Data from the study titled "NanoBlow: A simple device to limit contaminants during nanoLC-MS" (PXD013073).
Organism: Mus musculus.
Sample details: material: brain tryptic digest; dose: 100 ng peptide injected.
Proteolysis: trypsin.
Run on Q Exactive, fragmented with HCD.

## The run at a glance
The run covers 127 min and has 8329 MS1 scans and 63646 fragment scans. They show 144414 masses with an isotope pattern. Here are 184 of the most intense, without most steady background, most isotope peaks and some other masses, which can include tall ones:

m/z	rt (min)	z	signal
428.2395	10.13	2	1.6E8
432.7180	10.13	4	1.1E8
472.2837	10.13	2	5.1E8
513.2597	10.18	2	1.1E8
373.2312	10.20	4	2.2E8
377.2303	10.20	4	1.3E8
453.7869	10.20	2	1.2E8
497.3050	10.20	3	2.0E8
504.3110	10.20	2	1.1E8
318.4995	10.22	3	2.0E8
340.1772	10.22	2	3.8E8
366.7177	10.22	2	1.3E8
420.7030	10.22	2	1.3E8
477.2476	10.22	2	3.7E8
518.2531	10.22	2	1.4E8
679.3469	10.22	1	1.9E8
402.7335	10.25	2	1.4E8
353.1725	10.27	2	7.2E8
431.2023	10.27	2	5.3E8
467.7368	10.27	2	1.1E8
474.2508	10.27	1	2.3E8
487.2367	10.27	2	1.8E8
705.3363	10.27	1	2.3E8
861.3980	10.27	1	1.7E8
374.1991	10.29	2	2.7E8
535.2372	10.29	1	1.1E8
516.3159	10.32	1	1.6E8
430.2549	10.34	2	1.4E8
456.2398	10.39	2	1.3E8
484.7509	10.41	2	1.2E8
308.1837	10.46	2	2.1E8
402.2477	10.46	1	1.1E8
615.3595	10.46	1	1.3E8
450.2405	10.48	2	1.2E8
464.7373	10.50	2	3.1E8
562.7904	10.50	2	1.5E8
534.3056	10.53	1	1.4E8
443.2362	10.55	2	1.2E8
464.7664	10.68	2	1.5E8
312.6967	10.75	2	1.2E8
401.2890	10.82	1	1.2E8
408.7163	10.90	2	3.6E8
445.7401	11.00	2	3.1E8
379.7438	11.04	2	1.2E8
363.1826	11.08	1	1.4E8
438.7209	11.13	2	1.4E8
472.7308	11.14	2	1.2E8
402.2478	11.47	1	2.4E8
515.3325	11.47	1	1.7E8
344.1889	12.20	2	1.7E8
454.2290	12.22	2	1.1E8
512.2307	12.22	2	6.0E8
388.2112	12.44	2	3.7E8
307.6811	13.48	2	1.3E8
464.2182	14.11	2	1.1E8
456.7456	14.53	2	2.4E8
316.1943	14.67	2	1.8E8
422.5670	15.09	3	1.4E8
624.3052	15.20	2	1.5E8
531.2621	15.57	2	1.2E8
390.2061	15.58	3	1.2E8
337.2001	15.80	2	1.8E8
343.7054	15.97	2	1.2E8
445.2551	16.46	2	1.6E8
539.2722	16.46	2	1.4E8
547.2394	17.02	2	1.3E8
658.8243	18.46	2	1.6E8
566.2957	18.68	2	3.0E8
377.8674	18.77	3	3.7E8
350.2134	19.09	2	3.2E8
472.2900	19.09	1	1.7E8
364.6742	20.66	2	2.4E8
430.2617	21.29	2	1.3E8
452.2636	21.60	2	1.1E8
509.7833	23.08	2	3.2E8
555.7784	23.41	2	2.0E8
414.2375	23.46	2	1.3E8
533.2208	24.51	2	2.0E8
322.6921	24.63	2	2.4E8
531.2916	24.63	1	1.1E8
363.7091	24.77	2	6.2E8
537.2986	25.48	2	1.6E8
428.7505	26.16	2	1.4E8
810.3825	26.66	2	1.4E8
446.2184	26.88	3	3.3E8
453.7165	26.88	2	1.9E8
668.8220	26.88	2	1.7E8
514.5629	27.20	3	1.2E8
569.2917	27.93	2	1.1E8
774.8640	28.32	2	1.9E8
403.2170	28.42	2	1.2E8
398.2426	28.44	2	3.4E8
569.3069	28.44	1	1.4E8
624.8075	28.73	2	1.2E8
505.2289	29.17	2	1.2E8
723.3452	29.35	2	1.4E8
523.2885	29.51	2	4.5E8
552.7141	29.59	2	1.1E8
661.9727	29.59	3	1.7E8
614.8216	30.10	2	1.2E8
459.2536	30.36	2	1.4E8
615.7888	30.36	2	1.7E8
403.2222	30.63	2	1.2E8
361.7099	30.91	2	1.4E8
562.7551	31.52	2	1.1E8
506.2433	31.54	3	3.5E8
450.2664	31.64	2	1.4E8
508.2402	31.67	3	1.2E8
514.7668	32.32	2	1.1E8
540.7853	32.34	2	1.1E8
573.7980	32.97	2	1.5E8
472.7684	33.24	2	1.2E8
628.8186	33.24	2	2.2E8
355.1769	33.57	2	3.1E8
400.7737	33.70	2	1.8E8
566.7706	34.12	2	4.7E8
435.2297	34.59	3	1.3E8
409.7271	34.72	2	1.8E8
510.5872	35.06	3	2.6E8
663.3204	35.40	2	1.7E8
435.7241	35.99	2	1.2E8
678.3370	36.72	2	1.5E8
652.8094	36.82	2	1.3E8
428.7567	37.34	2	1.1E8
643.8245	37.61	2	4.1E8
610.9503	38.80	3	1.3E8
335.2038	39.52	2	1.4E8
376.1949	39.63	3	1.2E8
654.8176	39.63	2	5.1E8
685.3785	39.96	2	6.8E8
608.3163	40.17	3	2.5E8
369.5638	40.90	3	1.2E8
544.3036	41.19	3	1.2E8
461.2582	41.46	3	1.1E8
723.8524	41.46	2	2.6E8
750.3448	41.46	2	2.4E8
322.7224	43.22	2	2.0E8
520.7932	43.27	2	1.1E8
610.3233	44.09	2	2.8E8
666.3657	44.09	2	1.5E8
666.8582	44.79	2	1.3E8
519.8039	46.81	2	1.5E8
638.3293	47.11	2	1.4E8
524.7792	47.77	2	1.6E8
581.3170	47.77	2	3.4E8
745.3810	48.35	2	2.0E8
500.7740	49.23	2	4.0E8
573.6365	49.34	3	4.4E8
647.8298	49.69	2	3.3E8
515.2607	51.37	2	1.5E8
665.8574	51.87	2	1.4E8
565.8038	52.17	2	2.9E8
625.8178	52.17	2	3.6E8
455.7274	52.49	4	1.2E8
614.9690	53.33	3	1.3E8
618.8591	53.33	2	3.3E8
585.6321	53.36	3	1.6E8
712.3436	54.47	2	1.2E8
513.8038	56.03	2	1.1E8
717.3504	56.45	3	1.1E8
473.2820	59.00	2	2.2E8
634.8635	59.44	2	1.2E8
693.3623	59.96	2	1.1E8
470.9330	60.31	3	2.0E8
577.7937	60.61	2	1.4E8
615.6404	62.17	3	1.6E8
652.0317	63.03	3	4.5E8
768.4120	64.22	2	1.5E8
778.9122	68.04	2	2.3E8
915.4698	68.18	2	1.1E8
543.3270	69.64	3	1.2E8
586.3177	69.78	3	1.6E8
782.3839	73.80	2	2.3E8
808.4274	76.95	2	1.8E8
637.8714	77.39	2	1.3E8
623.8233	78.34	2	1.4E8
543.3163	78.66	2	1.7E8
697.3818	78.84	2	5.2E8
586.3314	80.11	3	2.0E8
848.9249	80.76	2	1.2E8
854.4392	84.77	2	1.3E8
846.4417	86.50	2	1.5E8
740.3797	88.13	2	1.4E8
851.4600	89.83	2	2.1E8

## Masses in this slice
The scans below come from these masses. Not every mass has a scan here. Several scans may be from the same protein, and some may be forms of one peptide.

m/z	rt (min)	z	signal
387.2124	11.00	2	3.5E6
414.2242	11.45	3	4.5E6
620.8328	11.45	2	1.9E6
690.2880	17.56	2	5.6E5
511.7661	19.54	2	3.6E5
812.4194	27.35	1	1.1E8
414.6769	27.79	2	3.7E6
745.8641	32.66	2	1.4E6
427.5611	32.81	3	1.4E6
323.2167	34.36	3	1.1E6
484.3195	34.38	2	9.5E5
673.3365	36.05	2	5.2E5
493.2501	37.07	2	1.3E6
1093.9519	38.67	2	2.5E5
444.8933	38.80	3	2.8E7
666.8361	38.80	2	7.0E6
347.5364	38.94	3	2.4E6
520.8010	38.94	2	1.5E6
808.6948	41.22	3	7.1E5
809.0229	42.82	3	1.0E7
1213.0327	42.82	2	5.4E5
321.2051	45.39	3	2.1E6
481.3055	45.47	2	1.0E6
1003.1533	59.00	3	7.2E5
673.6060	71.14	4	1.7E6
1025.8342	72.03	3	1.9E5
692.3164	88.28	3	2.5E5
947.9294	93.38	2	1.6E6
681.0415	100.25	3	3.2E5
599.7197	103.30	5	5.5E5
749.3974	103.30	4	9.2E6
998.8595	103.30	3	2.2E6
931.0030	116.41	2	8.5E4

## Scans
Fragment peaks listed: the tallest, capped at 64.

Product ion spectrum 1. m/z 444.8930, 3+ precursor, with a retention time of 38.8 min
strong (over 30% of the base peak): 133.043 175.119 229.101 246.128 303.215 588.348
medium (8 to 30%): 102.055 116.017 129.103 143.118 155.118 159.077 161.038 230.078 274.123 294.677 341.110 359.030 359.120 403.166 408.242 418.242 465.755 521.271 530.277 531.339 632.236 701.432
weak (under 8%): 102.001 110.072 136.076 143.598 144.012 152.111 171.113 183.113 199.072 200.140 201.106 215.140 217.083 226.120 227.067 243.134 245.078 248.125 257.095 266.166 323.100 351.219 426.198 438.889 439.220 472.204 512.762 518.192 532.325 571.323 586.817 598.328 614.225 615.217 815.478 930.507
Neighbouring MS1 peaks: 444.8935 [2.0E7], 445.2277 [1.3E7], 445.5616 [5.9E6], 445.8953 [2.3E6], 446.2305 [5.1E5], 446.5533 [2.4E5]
Peak annotations:
ion	m/z
y1 +R	175.119
y2 +K	303.215
y2(2+)	152.111
y3 +D	418.242
y4(2+) +I	266.166
y5 +G	588.348
y5(2+)	294.677
y6 +L	701.432
y6(2+)	351.219
y7 +N	815.478
y7(2+)	408.242
y8 +D	930.507
y8(2+)	465.755
y9(2+) +E	530.277
y10(2+) +L	586.817
b2 +C[Carbamidomethyl]L	274.123
b3 +E	403.166
b4 +D	518.192
b5 +N	632.236
y2-17(2+)	143.598
y5-17	571.323
y9-18(2+)	521.271
b5-18	614.225
a1	133.043
a2	246.128
precursor-18(3+)	438.889
precursor-17(3+)	439.220
int LG-28	143.118
int LG	171.113
int LE-28	215.140
int ED-28	217.083
int ED-18	227.067
int DN	230.078
int LE	243.134
int ED	245.078
int EDN-18	341.110
int EDN	359.120
int LEDN	472.204
immonium E	102.055
Best hit: C[Carbamidomethyl]LEDNLGIDKR (secure)

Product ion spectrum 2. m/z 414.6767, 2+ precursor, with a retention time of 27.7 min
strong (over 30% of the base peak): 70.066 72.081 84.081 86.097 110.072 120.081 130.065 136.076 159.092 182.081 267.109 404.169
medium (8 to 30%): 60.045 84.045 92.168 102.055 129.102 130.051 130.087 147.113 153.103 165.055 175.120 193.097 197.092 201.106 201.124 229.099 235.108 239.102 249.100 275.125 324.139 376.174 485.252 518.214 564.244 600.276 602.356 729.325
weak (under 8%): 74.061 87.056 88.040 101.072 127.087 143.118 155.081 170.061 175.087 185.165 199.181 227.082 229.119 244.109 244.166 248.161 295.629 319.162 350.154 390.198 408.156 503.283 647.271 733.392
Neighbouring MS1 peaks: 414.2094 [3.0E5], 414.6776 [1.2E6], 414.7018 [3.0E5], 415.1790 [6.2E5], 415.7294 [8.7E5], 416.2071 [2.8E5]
Peak annotations: nothing assigned
Best hit: no peptide assigned

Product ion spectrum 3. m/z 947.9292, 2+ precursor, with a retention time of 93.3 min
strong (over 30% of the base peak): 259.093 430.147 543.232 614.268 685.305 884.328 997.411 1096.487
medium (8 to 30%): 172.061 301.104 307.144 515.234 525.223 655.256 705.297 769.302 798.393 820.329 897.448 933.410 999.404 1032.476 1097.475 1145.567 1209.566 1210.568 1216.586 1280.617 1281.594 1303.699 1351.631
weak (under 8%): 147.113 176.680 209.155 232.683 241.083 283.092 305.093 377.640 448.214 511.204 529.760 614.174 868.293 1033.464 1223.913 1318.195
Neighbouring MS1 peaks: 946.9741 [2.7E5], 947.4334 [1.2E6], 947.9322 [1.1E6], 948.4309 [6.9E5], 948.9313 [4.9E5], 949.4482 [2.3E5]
Peak annotations: nothing assigned
Best hit: none found

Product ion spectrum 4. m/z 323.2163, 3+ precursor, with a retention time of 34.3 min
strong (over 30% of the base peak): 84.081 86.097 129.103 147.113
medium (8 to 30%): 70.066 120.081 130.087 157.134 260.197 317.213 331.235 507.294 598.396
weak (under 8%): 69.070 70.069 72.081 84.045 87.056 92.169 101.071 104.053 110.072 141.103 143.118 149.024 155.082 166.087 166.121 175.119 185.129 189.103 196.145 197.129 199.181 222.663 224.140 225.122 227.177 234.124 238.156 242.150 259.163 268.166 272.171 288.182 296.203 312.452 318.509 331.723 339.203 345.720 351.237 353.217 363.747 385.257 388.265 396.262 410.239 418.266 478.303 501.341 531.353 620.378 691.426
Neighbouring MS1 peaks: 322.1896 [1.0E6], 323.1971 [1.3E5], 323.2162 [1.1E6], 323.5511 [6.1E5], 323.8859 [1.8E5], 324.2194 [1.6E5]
Peak annotations:
ion	m/z
y1 +K	147.113
y2 +I	260.197
y3 +A	331.235
y3(2+)	166.121
y4(2+) +L	222.663
y5 +G	501.341
y6 +P	598.396
y7(2+) +K	363.747
b2 +QL	242.150
y1-18	129.103
y1-17	130.087
b2-18	224.140
b2-17	225.122
b3-17	353.217
b5-17	507.294
b6-17	620.378
b7-18(2+)	345.720
a1	101.071
precursor-18(3+)	317.213
int PG	155.082
int LA-28	157.134
int LA	185.129
int PGL	268.166
int PGLA	339.203
int LKPG	396.262
immonium P	70.066
immonium Q-17	84.045
immonium K-17	84.081
immonium L/I	86.097
Best hit: QLKPGLAIK (secure)

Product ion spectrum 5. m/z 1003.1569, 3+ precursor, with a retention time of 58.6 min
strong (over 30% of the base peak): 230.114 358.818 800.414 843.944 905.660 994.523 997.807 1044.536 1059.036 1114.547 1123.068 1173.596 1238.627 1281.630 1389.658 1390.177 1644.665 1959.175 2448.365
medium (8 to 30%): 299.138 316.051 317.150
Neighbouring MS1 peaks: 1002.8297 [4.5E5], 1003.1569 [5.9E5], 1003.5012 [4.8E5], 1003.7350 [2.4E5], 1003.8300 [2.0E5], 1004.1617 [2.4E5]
Peak annotations: nothing assigned
Best hit: not identified

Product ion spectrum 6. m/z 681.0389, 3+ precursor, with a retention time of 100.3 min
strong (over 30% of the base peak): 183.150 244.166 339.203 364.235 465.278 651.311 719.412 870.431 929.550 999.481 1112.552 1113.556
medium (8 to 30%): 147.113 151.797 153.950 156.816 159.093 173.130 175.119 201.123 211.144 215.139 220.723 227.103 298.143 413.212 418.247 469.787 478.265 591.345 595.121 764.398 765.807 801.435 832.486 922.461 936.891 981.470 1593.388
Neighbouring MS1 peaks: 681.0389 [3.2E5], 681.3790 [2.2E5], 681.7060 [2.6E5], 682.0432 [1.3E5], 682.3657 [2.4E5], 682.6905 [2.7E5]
Peak annotations:
ion	m/z
y1 +K	147.113
y2 +P	244.166
y4 +SF	478.265
y5 +L	591.345
y6 +Q	719.412
y7 +L	832.486
y8 +P	929.550
y8(2+)	465.278
b3 +ILH	364.235
b7	870.431
b8 +E	999.481
b9 +L	1112.552
b8-18	981.470
int LS-28	173.130
int LP-28	183.150
int LS	201.123
int LP	211.144
int PLQ	339.203
b9 iso1	1113.556
Best hit: ILHIDDYELPLQLSFPK (secure)

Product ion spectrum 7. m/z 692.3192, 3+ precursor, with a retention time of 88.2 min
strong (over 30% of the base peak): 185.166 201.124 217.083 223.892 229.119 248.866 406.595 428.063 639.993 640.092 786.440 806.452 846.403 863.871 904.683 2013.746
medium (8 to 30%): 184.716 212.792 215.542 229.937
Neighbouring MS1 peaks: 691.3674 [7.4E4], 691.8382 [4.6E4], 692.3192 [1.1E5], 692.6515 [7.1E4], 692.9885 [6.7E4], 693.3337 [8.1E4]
Peak annotations: nothing assigned
Best hit: no peptide assigned

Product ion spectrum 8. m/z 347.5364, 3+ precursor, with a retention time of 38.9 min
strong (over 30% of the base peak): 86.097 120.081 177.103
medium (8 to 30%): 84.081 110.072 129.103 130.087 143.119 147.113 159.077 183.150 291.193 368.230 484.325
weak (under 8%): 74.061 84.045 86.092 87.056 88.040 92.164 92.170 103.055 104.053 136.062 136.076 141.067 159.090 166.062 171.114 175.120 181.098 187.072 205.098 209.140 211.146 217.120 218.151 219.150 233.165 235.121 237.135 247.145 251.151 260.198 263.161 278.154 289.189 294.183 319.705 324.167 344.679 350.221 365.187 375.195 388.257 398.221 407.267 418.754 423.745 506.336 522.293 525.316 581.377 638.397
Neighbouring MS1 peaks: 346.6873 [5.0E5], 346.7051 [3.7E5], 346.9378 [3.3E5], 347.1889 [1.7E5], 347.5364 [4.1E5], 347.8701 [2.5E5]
Peak annotations:
ion	m/z
y1 +K	147.113
y1(2+)	74.061
y2 +A	218.151
y3 +A	289.189
y4 +V	388.257
y5 +H	525.316
y5(2+)	263.161
y6 +L	638.397
y6(2+)	319.705
y7(2+) +P	368.230
y8(2+) +T	418.754
b2 +GF	205.098
y1-18	129.103
y1-17	130.087
a2	177.103
a3	278.154
int VA-28	143.119
int VA	171.114
int PL-28	183.150
int HV-28	209.140
int PL	211.146
int HV	237.135
int LH	251.151
int LHV	350.221
immonium K-17	84.081
immonium L/I	86.097
immonium H	110.072
immonium F	120.081
Best hit: GFTPLHVAAK (secure)

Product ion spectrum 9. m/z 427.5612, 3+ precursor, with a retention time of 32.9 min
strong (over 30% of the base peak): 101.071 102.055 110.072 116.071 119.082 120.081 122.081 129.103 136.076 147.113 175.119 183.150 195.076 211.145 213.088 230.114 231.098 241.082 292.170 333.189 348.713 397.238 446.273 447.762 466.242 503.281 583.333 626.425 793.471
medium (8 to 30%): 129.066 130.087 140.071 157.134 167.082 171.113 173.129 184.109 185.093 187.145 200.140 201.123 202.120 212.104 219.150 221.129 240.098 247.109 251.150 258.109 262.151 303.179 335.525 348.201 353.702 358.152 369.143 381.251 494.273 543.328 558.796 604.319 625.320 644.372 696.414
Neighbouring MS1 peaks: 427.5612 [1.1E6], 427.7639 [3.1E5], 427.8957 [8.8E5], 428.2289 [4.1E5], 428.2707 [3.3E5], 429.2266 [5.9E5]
Peak annotations:
ion	m/z
y1 +R	175.119
y2 +S	262.151
y3 +A	333.189
y4 +I	446.273
y5 +H	583.333
y5(2+)	292.170
y6 +L	696.414
y6(2+)	348.713
y7 +P	793.471
y7(2+)	397.238
y8(2+) +T	447.762
y9-17(2+)	503.281
b2-18	241.082
b3-18	369.143
a1	102.055
a2	231.098
int PLH	348.201
immonium Q	101.071
immonium H	110.072
Best hit: EEQTPLHIASR (secure)

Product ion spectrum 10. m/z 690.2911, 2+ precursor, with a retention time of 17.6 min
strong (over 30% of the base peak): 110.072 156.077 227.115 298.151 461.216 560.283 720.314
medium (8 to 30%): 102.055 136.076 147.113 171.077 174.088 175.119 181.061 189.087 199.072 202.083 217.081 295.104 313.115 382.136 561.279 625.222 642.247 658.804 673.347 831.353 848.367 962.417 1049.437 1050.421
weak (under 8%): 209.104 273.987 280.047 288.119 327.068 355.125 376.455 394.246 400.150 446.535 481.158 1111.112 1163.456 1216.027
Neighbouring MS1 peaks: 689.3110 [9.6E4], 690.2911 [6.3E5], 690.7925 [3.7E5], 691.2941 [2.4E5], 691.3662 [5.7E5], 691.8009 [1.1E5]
Peak annotations:
ion	m/z
y1 +H	156.077
y2 +A	227.115
y3 +A	298.151
y4 +Y	461.216
y5 +V	560.283
y6 +C[Carbamidomethyl]	720.314
y7 +Q	848.367
y8 +N	962.417
y9 +S	1049.437
b2 +ES	217.081
y2-18	209.104
y7-17	831.353
b2-18	199.072
b3-18	313.115
b4-18	400.150
b6-18	642.247
a1	102.055
a2	189.087
int SN-28	174.088
int SN	202.083
immonium H	110.072
immonium Y	136.076
Best hit: ESNSNQC[Carbamidomethyl]VYAAH (secure)

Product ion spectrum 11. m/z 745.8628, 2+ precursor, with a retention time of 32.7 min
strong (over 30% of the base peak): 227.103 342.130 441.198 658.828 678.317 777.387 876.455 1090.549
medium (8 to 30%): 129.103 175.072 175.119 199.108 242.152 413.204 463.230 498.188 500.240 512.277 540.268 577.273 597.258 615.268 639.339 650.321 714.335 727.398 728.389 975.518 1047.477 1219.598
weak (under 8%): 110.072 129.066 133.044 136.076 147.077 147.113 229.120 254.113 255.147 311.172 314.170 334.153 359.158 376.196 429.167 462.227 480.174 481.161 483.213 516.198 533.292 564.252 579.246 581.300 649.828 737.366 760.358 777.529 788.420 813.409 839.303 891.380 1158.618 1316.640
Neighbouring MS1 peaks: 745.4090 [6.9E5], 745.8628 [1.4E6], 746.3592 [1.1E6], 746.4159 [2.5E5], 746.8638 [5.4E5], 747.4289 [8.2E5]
Peak annotations:
ion	m/z
y1 +R	175.119
y3 +SN	376.196
y4 +S	463.230
y5 +N	577.273
y6 +T	678.317
y7 +V	777.387
y8 +V	876.455
y9 +V	975.518
y10 +D	1090.549
y11 +E	1219.598
y12 +P	1316.640
y12(2+)	658.828
b2 +SS	175.072
b5 +PED	516.198
b6 +V	615.268
b7 +V	714.335
b8 +V	813.409
y7-17	760.358
y12-18(2+)	649.828
y12-17(2+)	650.321
b3-18	254.113
b5-18	498.188
b6-18	597.258
a2	147.077
int PE-28	199.108
int PE	227.103
int DVV	314.170
int PED	342.130
int SPED	429.167
int PEDV	441.198
int PEDVV	540.268
int PEDVVV	639.339
Best hit: SSPEDVVVTNSSNR (secure)

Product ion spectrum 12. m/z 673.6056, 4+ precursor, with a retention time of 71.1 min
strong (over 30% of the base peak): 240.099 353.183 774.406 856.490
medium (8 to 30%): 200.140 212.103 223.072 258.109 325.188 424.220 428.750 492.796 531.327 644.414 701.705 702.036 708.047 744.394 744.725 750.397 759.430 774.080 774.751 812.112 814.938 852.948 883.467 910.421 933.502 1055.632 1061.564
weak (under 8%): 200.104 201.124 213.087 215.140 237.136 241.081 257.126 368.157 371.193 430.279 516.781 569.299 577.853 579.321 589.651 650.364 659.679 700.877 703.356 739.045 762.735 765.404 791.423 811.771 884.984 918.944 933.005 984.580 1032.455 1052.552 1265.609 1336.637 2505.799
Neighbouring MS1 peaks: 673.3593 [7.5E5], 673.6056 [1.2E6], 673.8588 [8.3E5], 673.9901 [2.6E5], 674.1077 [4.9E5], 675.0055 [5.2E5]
Peak annotations:
ion	m/z
y4	430.279
y5 +T	531.327
y6 +L	644.414
y7 +D	759.430
y8 +P	856.490
y8(2+)	428.750
y9 +K	984.580
y9(2+)	492.796
y10 +A	1055.632
y11(2+) +V	577.853
y13(2+) +MD	700.877
y14(2+) +E	765.404
y15(2+) +V	814.938
y16(2+) +H	883.467
y17(2+) +V	933.005
y20(3+) +QQQ	750.397
y21(3+) +A	774.080
y22(3+) +L	811.771
b2 +EQ	258.109
b3 +L	371.193
y19-17(2+)	1052.552
b2-18	240.099
b2-17	241.081
b3-18	353.183
b4-18	424.220
int AQ	200.104
int AK	200.140
int PD	213.087
int LT	215.140
int VH	237.136
int QQ	257.126
y22(3+) iso1	812.112
y17(2+) iso1	933.502
Best hit: EQLAQQQVHVEMDVAKPDLTAALR at M+1 (outside chance); EQLAQQ[Deamidated]QVHVEMDVAKPDLTAALR (outside chance); EQLAQQQ[Deamidated]VHVEMDVAKPDLTAALR (outside chance); EQLAQ[Deamidated]QQVHVEMDVAKPDLTAALR (outside chance)

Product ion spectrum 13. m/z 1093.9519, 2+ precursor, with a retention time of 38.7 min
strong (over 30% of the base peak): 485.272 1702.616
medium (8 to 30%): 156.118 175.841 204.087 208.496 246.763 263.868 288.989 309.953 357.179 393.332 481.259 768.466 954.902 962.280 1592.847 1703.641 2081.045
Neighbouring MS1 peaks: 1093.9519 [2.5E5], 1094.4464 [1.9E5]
Peak annotations:
ion	m/z
y5	485.272
b7	962.280
b15	1702.616
Best hit: [Acetyl]-MDSHC[Carbamidomethyl]EC[Carbamidomethyl]AAETPAAEPPSGK (uncertain)

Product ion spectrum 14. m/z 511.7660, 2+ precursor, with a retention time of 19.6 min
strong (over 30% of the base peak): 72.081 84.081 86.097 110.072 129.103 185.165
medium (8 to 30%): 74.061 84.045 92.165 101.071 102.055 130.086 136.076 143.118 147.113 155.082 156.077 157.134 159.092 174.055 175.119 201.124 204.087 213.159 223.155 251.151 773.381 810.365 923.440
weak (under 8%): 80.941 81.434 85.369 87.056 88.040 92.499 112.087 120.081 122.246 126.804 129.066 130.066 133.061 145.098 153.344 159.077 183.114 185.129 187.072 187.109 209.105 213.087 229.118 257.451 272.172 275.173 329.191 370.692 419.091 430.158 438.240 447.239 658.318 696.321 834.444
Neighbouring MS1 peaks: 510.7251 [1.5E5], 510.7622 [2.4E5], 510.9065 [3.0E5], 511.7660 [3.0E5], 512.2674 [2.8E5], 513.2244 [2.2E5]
Peak annotations:
ion	m/z
y1 +K	147.113
y2 +Q	275.173
y3 +Y	438.240
y5 +EE	696.321
y6 +N	810.365
y7 +L	923.440
b2 +VL	213.159
y1-18	129.103
y1-17	130.086
a2	185.165
immonium V	72.081
immonium E-18	84.045
immonium K-17	84.081
immonium L/I	86.097
immonium N	87.056
immonium Q	101.071
immonium E	102.055
immonium Y	136.076
Best hit: VLNEEYQK (secure)

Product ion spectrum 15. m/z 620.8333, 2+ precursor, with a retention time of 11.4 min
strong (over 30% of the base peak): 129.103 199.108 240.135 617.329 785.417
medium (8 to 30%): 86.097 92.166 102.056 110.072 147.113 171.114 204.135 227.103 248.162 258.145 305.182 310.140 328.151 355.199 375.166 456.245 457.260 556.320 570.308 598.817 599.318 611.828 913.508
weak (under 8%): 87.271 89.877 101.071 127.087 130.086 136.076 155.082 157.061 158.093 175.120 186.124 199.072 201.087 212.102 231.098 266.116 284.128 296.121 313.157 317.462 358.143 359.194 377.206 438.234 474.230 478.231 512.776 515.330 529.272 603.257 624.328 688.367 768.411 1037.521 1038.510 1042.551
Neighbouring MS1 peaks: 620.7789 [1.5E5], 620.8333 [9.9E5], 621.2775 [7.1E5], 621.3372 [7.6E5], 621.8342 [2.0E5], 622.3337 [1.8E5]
Peak annotations:
ion	m/z
y1 +K	147.113
y2 +G	204.135
y3 +T	305.182
y7	617.329
y8 +A	688.367
y9 +P	785.417
y10 +K	913.508
y10(2+)	457.260
y11 +E	1042.551
y12(2+) +P	570.308
b2 +TP	199.108
b3 +E	328.151
b4 +K	456.245
b11	1037.521
y1-18	129.103
y1-17	130.086
y2-18	186.124
y4-17	359.194
y7-18	599.318
y11-18(2+)	512.776
b3-18	310.140
b4-18	438.234
a2	171.114
precursor-18(2+)	611.828
int PG-28	127.087
int PG	155.082
int PE	227.103
int EK-18	240.135
int EK	258.145
int PEK	355.199
immonium E	102.056
Best hit: TPEKPAPGSATGK (secure)

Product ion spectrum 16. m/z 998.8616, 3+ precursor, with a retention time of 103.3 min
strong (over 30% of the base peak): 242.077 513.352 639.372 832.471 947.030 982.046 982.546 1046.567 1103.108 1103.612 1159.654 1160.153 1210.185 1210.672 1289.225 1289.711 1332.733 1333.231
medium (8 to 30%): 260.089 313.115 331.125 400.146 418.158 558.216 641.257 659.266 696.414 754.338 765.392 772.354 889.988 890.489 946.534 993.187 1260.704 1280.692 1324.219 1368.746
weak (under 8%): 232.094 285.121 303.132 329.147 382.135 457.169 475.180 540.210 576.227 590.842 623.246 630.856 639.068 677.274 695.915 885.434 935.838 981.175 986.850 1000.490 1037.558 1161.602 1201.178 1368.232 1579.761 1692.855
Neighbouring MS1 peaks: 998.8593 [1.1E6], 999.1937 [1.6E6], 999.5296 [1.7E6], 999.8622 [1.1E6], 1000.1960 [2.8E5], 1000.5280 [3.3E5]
Peak annotations:
ion	m/z
y4	513.352
y10(2+)	590.842
y11(2+) +P	639.372
y12(2+) +L	695.915
y14(2+) +C[Carbamidomethyl]I	832.471
y15(2+) +D	889.988
y16(2+) +L	946.534
y17(2+) +A	982.046
y18(2+) +E	1046.567
y19(2+) +L	1103.108
y20(2+) +L	1159.654
y21(2+) +T	1210.185
y22(2+) +T	1260.704
y23(2+) +G	1289.225
y24(2+) +S	1332.733
y25(2+) +A	1368.232
b3 +DGS	260.089
b4 +A	331.125
b5 +S	418.158
b6 +G	475.180
b7 +T	576.227
b8 +T	677.274
y11-17(2+)	630.856
y18-18(2+)	1037.558
y21-18(2+)	1201.178
y23-17(2+)	1280.692
y24-17(2+)	1324.219
b3-18	242.077
b4-18	313.115
b5-18	400.146
b6-18	457.169
b7-18	558.216
b8-18	659.266
b9-18	772.354
b10-18	885.434
a3	232.094
a4	303.132
precursor-17(3+)	993.187
y12(2+) iso1	696.414
y15(2+) iso1	890.489
y16(2+) iso1	947.030
y17(2+) iso1	982.546
y19(2+) iso1	1103.612
y20(2+) iso1	1160.153
y24(2+) iso1	1333.231
Best hit: DGSASGTTLLEALDC[Carbamidomethyl]ILPPTRPTDKPLR (secure)

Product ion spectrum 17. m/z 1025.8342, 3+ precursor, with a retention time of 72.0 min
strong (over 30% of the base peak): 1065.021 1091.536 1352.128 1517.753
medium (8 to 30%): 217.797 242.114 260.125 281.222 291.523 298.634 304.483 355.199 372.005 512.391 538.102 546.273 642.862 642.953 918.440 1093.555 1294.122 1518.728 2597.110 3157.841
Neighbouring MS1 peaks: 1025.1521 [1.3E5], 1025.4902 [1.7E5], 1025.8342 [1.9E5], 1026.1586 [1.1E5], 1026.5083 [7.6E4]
Peak annotations: nothing assigned
Best hit: no reliable match

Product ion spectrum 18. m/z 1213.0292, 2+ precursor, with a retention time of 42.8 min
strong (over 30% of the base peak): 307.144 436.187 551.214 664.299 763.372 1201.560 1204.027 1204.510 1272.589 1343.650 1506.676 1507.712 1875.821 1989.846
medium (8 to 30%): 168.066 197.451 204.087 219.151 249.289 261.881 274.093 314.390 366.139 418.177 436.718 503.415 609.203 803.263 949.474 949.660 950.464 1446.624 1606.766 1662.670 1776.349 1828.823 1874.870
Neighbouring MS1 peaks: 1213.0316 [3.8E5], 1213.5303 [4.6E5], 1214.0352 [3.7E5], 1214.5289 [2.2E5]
Relative to scan 10, this peptide measures about 1045.48 Da heavier. Moved by the same mass: that scan's y1 to 1201.560 (y10 here), y2 to 1272.589 (y11 here), y3 to 1343.650 (y12 here), y4 to 1506.676 (y13 here).
Peak annotations:
ion	m/z
y2 +C[Carbamidomethyl]K	307.144
y3 +E	436.187
y4 +D	551.214
y5 +I	664.299
y6 +V	763.372
y8 +SV	949.474
y10 +HN[Deamidated]	1201.560
y11 +A	1272.589
y12 +A	1343.650
y13 +Y	1506.676
b15	1662.670
b17 +VI	1874.870
b18 +D	1989.846
y3-18	418.177
y16-18	1875.821
b7-17	803.263
precursor-18(2+)	1204.027
precursor-17(2+)	1204.510
Best hit: ESNSNQC[Carbamidomethyl]VYAAHN[Deamidated]SVVIDEC[Carbamidomethyl]K (probable)

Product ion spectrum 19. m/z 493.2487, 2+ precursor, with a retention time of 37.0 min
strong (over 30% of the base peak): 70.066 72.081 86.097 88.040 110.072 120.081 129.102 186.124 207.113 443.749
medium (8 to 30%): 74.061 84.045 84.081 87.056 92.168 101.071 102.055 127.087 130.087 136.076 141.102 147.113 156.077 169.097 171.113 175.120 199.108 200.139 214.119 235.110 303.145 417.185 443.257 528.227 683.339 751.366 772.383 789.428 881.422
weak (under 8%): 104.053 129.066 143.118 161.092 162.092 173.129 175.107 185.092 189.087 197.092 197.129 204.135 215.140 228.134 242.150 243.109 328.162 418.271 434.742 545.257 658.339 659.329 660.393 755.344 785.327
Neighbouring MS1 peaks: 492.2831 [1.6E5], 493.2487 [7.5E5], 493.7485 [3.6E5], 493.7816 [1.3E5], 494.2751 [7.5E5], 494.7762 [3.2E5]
Peak annotations:
ion	m/z
y1 +H	156.077
y2 +F	303.145
y3 +N	417.185
y4 +Q	545.257
y5 +I	658.339
y6 +N	772.383
b2 +NV	214.119
b3 +N	328.162
b6 +IQN	683.339
y4-17	528.227
y6-17	755.344
b2-17	197.092
a1	87.056
a2	186.124
int NI-28	200.139
int NI	228.134
int IQ	242.150
int QN	243.109
immonium V	72.081
immonium Q-17	84.045
immonium L/I	86.097
immonium Q	101.071
immonium H	110.072
immonium F	120.081
Best hit: NVNIQNFH (secure)

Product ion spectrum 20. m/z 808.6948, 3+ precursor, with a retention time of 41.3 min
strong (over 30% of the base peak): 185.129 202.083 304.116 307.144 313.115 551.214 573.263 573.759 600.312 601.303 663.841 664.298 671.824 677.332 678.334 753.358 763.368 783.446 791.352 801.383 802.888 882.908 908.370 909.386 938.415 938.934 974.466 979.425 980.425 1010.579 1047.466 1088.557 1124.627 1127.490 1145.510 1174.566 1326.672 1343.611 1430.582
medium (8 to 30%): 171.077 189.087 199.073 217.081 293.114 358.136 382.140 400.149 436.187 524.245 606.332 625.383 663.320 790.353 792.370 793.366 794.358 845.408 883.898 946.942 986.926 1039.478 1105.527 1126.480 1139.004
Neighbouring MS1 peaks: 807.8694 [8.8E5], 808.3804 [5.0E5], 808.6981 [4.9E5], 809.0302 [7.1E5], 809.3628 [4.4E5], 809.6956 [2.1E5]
Compared with scan 18, this peptide measures about 0.98 Da lighter. Recurring here: that scan's y2, y3, y4, y5 and y6.
Peak annotations:
ion	m/z
y2 +C[Carbamidomethyl]K	307.144
y3 +E	436.187
y4 +D	551.214
y5 +I	664.298
y6 +V	763.368
y12(2+)	671.824
y13(2+) +Y	753.358
y14(2+) +V	802.888
y15(2+) +C[Carbamidomethyl]	882.908
y16(2+) +Q	946.942
y18(2+) +SN	1047.466
b2 +ES	217.081
y7-17	845.408
y16-17(2+)	938.415
y20-18(2+)	1139.004
b2-18	199.073
b3-18	313.115
b4-18	400.149
a2	189.087
Best hit: ESNSNQC[Carbamidomethyl]VYAAHNSVVIDEC[Carbamidomethyl]K (secure)

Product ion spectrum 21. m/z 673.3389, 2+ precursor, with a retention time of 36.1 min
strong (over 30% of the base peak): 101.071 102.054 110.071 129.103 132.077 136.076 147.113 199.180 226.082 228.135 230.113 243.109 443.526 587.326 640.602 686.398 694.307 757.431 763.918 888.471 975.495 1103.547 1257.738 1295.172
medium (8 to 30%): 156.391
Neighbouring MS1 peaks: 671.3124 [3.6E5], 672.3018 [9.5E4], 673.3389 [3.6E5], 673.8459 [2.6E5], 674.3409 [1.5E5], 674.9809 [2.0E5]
Peak annotations:
ion	m/z
y6	587.326
y7 +V	686.398
y8 +A	757.431
y9 +M	888.471
y10 +S	975.495
b2 +NQ	243.109
b2-17	226.082
int NL	228.135
immonium Q	101.071
Best hit: NQQSMAVGNLGAR (secure)

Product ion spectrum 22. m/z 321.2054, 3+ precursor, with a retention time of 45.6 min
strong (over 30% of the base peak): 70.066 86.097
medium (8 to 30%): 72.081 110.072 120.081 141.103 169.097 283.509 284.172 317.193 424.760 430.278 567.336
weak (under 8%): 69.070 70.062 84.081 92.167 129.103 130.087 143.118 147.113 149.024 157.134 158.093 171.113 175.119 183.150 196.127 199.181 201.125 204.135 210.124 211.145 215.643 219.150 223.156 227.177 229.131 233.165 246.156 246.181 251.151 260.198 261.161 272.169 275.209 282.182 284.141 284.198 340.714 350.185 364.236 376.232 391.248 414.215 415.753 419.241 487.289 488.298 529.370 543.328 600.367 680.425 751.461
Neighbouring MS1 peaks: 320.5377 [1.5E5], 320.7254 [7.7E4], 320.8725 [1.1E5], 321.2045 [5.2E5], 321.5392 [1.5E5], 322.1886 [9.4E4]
Peak annotations:
ion	m/z
y1 +R	175.119
y2 +A	246.156
y3 +A	317.193
y4 +I	430.278
y4(2+)	215.643
y5 +H	567.336
y5(2+)	284.172
y6 +L	680.425
y6(2+)	340.714
y7 +A	751.461
y7(2+)	376.232
y8(2+) +P	424.760
y8(3+)	283.509
b2 +LP	211.145
b3 +A	282.182
y1-17	158.093
y2-17	229.131
a2	183.150
int PA-28	141.103
int PA	169.097
int LH-28	223.156
int LH	251.151
int LHI	364.236
int PALH	419.241
immonium P	70.066
immonium L/I	86.097
immonium H	110.072
Best hit: LPALHIAAR (secure)

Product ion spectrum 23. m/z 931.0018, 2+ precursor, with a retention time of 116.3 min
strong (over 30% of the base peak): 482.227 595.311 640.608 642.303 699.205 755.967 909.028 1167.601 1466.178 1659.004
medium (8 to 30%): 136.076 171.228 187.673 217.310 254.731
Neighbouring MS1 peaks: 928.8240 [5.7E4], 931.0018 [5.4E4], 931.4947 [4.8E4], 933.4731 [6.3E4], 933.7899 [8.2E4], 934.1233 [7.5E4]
Peak annotations:
ion	m/z
y3 +FC[Carbamidomethyl]R	482.227
y4 +I	595.311
Best hit: AIKEHKMDQAIIFC[Carbamidomethyl]R at M+1 (outside chance)

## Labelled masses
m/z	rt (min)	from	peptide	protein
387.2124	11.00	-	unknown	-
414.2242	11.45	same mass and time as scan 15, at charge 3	TPEKPAPGSATGK	Ank2
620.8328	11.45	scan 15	TPEKPAPGSATGK	Ank2
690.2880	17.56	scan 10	ESNSNQC[Carbamidomethyl]VYAAH	Slc1a2
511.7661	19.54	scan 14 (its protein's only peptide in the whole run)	VLNEEYQK	Slc13a5 (rests on one peptide)
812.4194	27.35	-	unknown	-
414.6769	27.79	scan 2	unknown	-
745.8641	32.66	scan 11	SSPEDVVVTNSSNR	Ank2
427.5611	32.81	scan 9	EEQTPLHIASR	Ank2
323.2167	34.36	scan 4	QLKPGLAIK	Ank2
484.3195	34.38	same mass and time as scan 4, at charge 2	QLKPGLAIK	Ank2
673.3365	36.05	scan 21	NQQSMAVGNLGAR	Ptpn9
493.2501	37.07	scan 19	NVNIQNFH	Actn1 (or a close relative)
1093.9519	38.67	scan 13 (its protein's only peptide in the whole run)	[Acetyl]-MDSHC[Carbamidomethyl]EC[Carbamidomethyl]AAETPAAEPPSGK (uncertain)	Amer2, if the peptide is right (rests on one peptide)
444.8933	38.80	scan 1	C[Carbamidomethyl]LEDNLGIDKR	Slc1a2
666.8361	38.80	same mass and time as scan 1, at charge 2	C[Carbamidomethyl]LEDNLGIDKR	Slc1a2
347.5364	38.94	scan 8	GFTPLHVAAK	Ank2 (or a close relative)
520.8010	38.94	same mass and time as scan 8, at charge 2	GFTPLHVAAK	Ank2 (or a close relative)
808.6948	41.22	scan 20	ESNSNQC[Carbamidomethyl]VYAAHNSVVIDEC[Carbamidomethyl]K	Slc1a2
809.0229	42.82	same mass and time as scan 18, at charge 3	ESNSNQC[Carbamidomethyl]VYAAHN[Deamidated]SVVIDEC[Carbamidomethyl]K	Slc1a2
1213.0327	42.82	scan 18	ESNSNQC[Carbamidomethyl]VYAAHN[Deamidated]SVVIDEC[Carbamidomethyl]K	Slc1a2
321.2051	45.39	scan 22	LPALHIAAR	Ank2 (or a close relative)
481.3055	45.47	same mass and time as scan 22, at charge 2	LPALHIAAR	Ank2 (or a close relative)
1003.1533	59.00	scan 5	unknown	-
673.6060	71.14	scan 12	EQLAQQQVHVEMDVAKPDLTAALR at M+1 (modification uncertain)	Gfap
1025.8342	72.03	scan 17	unknown	-
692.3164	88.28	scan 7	unknown	-
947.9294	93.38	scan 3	unknown	-
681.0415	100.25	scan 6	ILHIDDYELPLQLSFPK	Dpp10
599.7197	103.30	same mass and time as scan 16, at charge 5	DGSASGTTLLEALDC[Carbamidomethyl]ILPPTRPTDKPLR	Eef1a1
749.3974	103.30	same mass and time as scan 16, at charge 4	DGSASGTTLLEALDC[Carbamidomethyl]ILPPTRPTDKPLR	Eef1a1
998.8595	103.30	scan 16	DGSASGTTLLEALDC[Carbamidomethyl]ILPPTRPTDKPLR	Eef1a1
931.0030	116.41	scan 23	AIKEHKMDQAIIFC[Carbamidomethyl]R at M+1 (only a guess)	Ddx1, if the peptide is right

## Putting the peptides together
- Scans 1, 10, 18 and 20: 3 peptides of Excitatory amino acid transporter 2 (Slc1a2, P43006). These scans cover residues 373-383 and 529-549 of its 572 residues.
- Scans 4, 8, 9, 11, 15 and 22: 6 peptides of Ankyrin-2 (Ank2, Q8C8R3). These scans cover residues 193-201, 496-506, 563-572, 1660-1668, 1905-1917 and 2923-2936 of its 3898 residues. 2 of the peptides could also come from a close relative.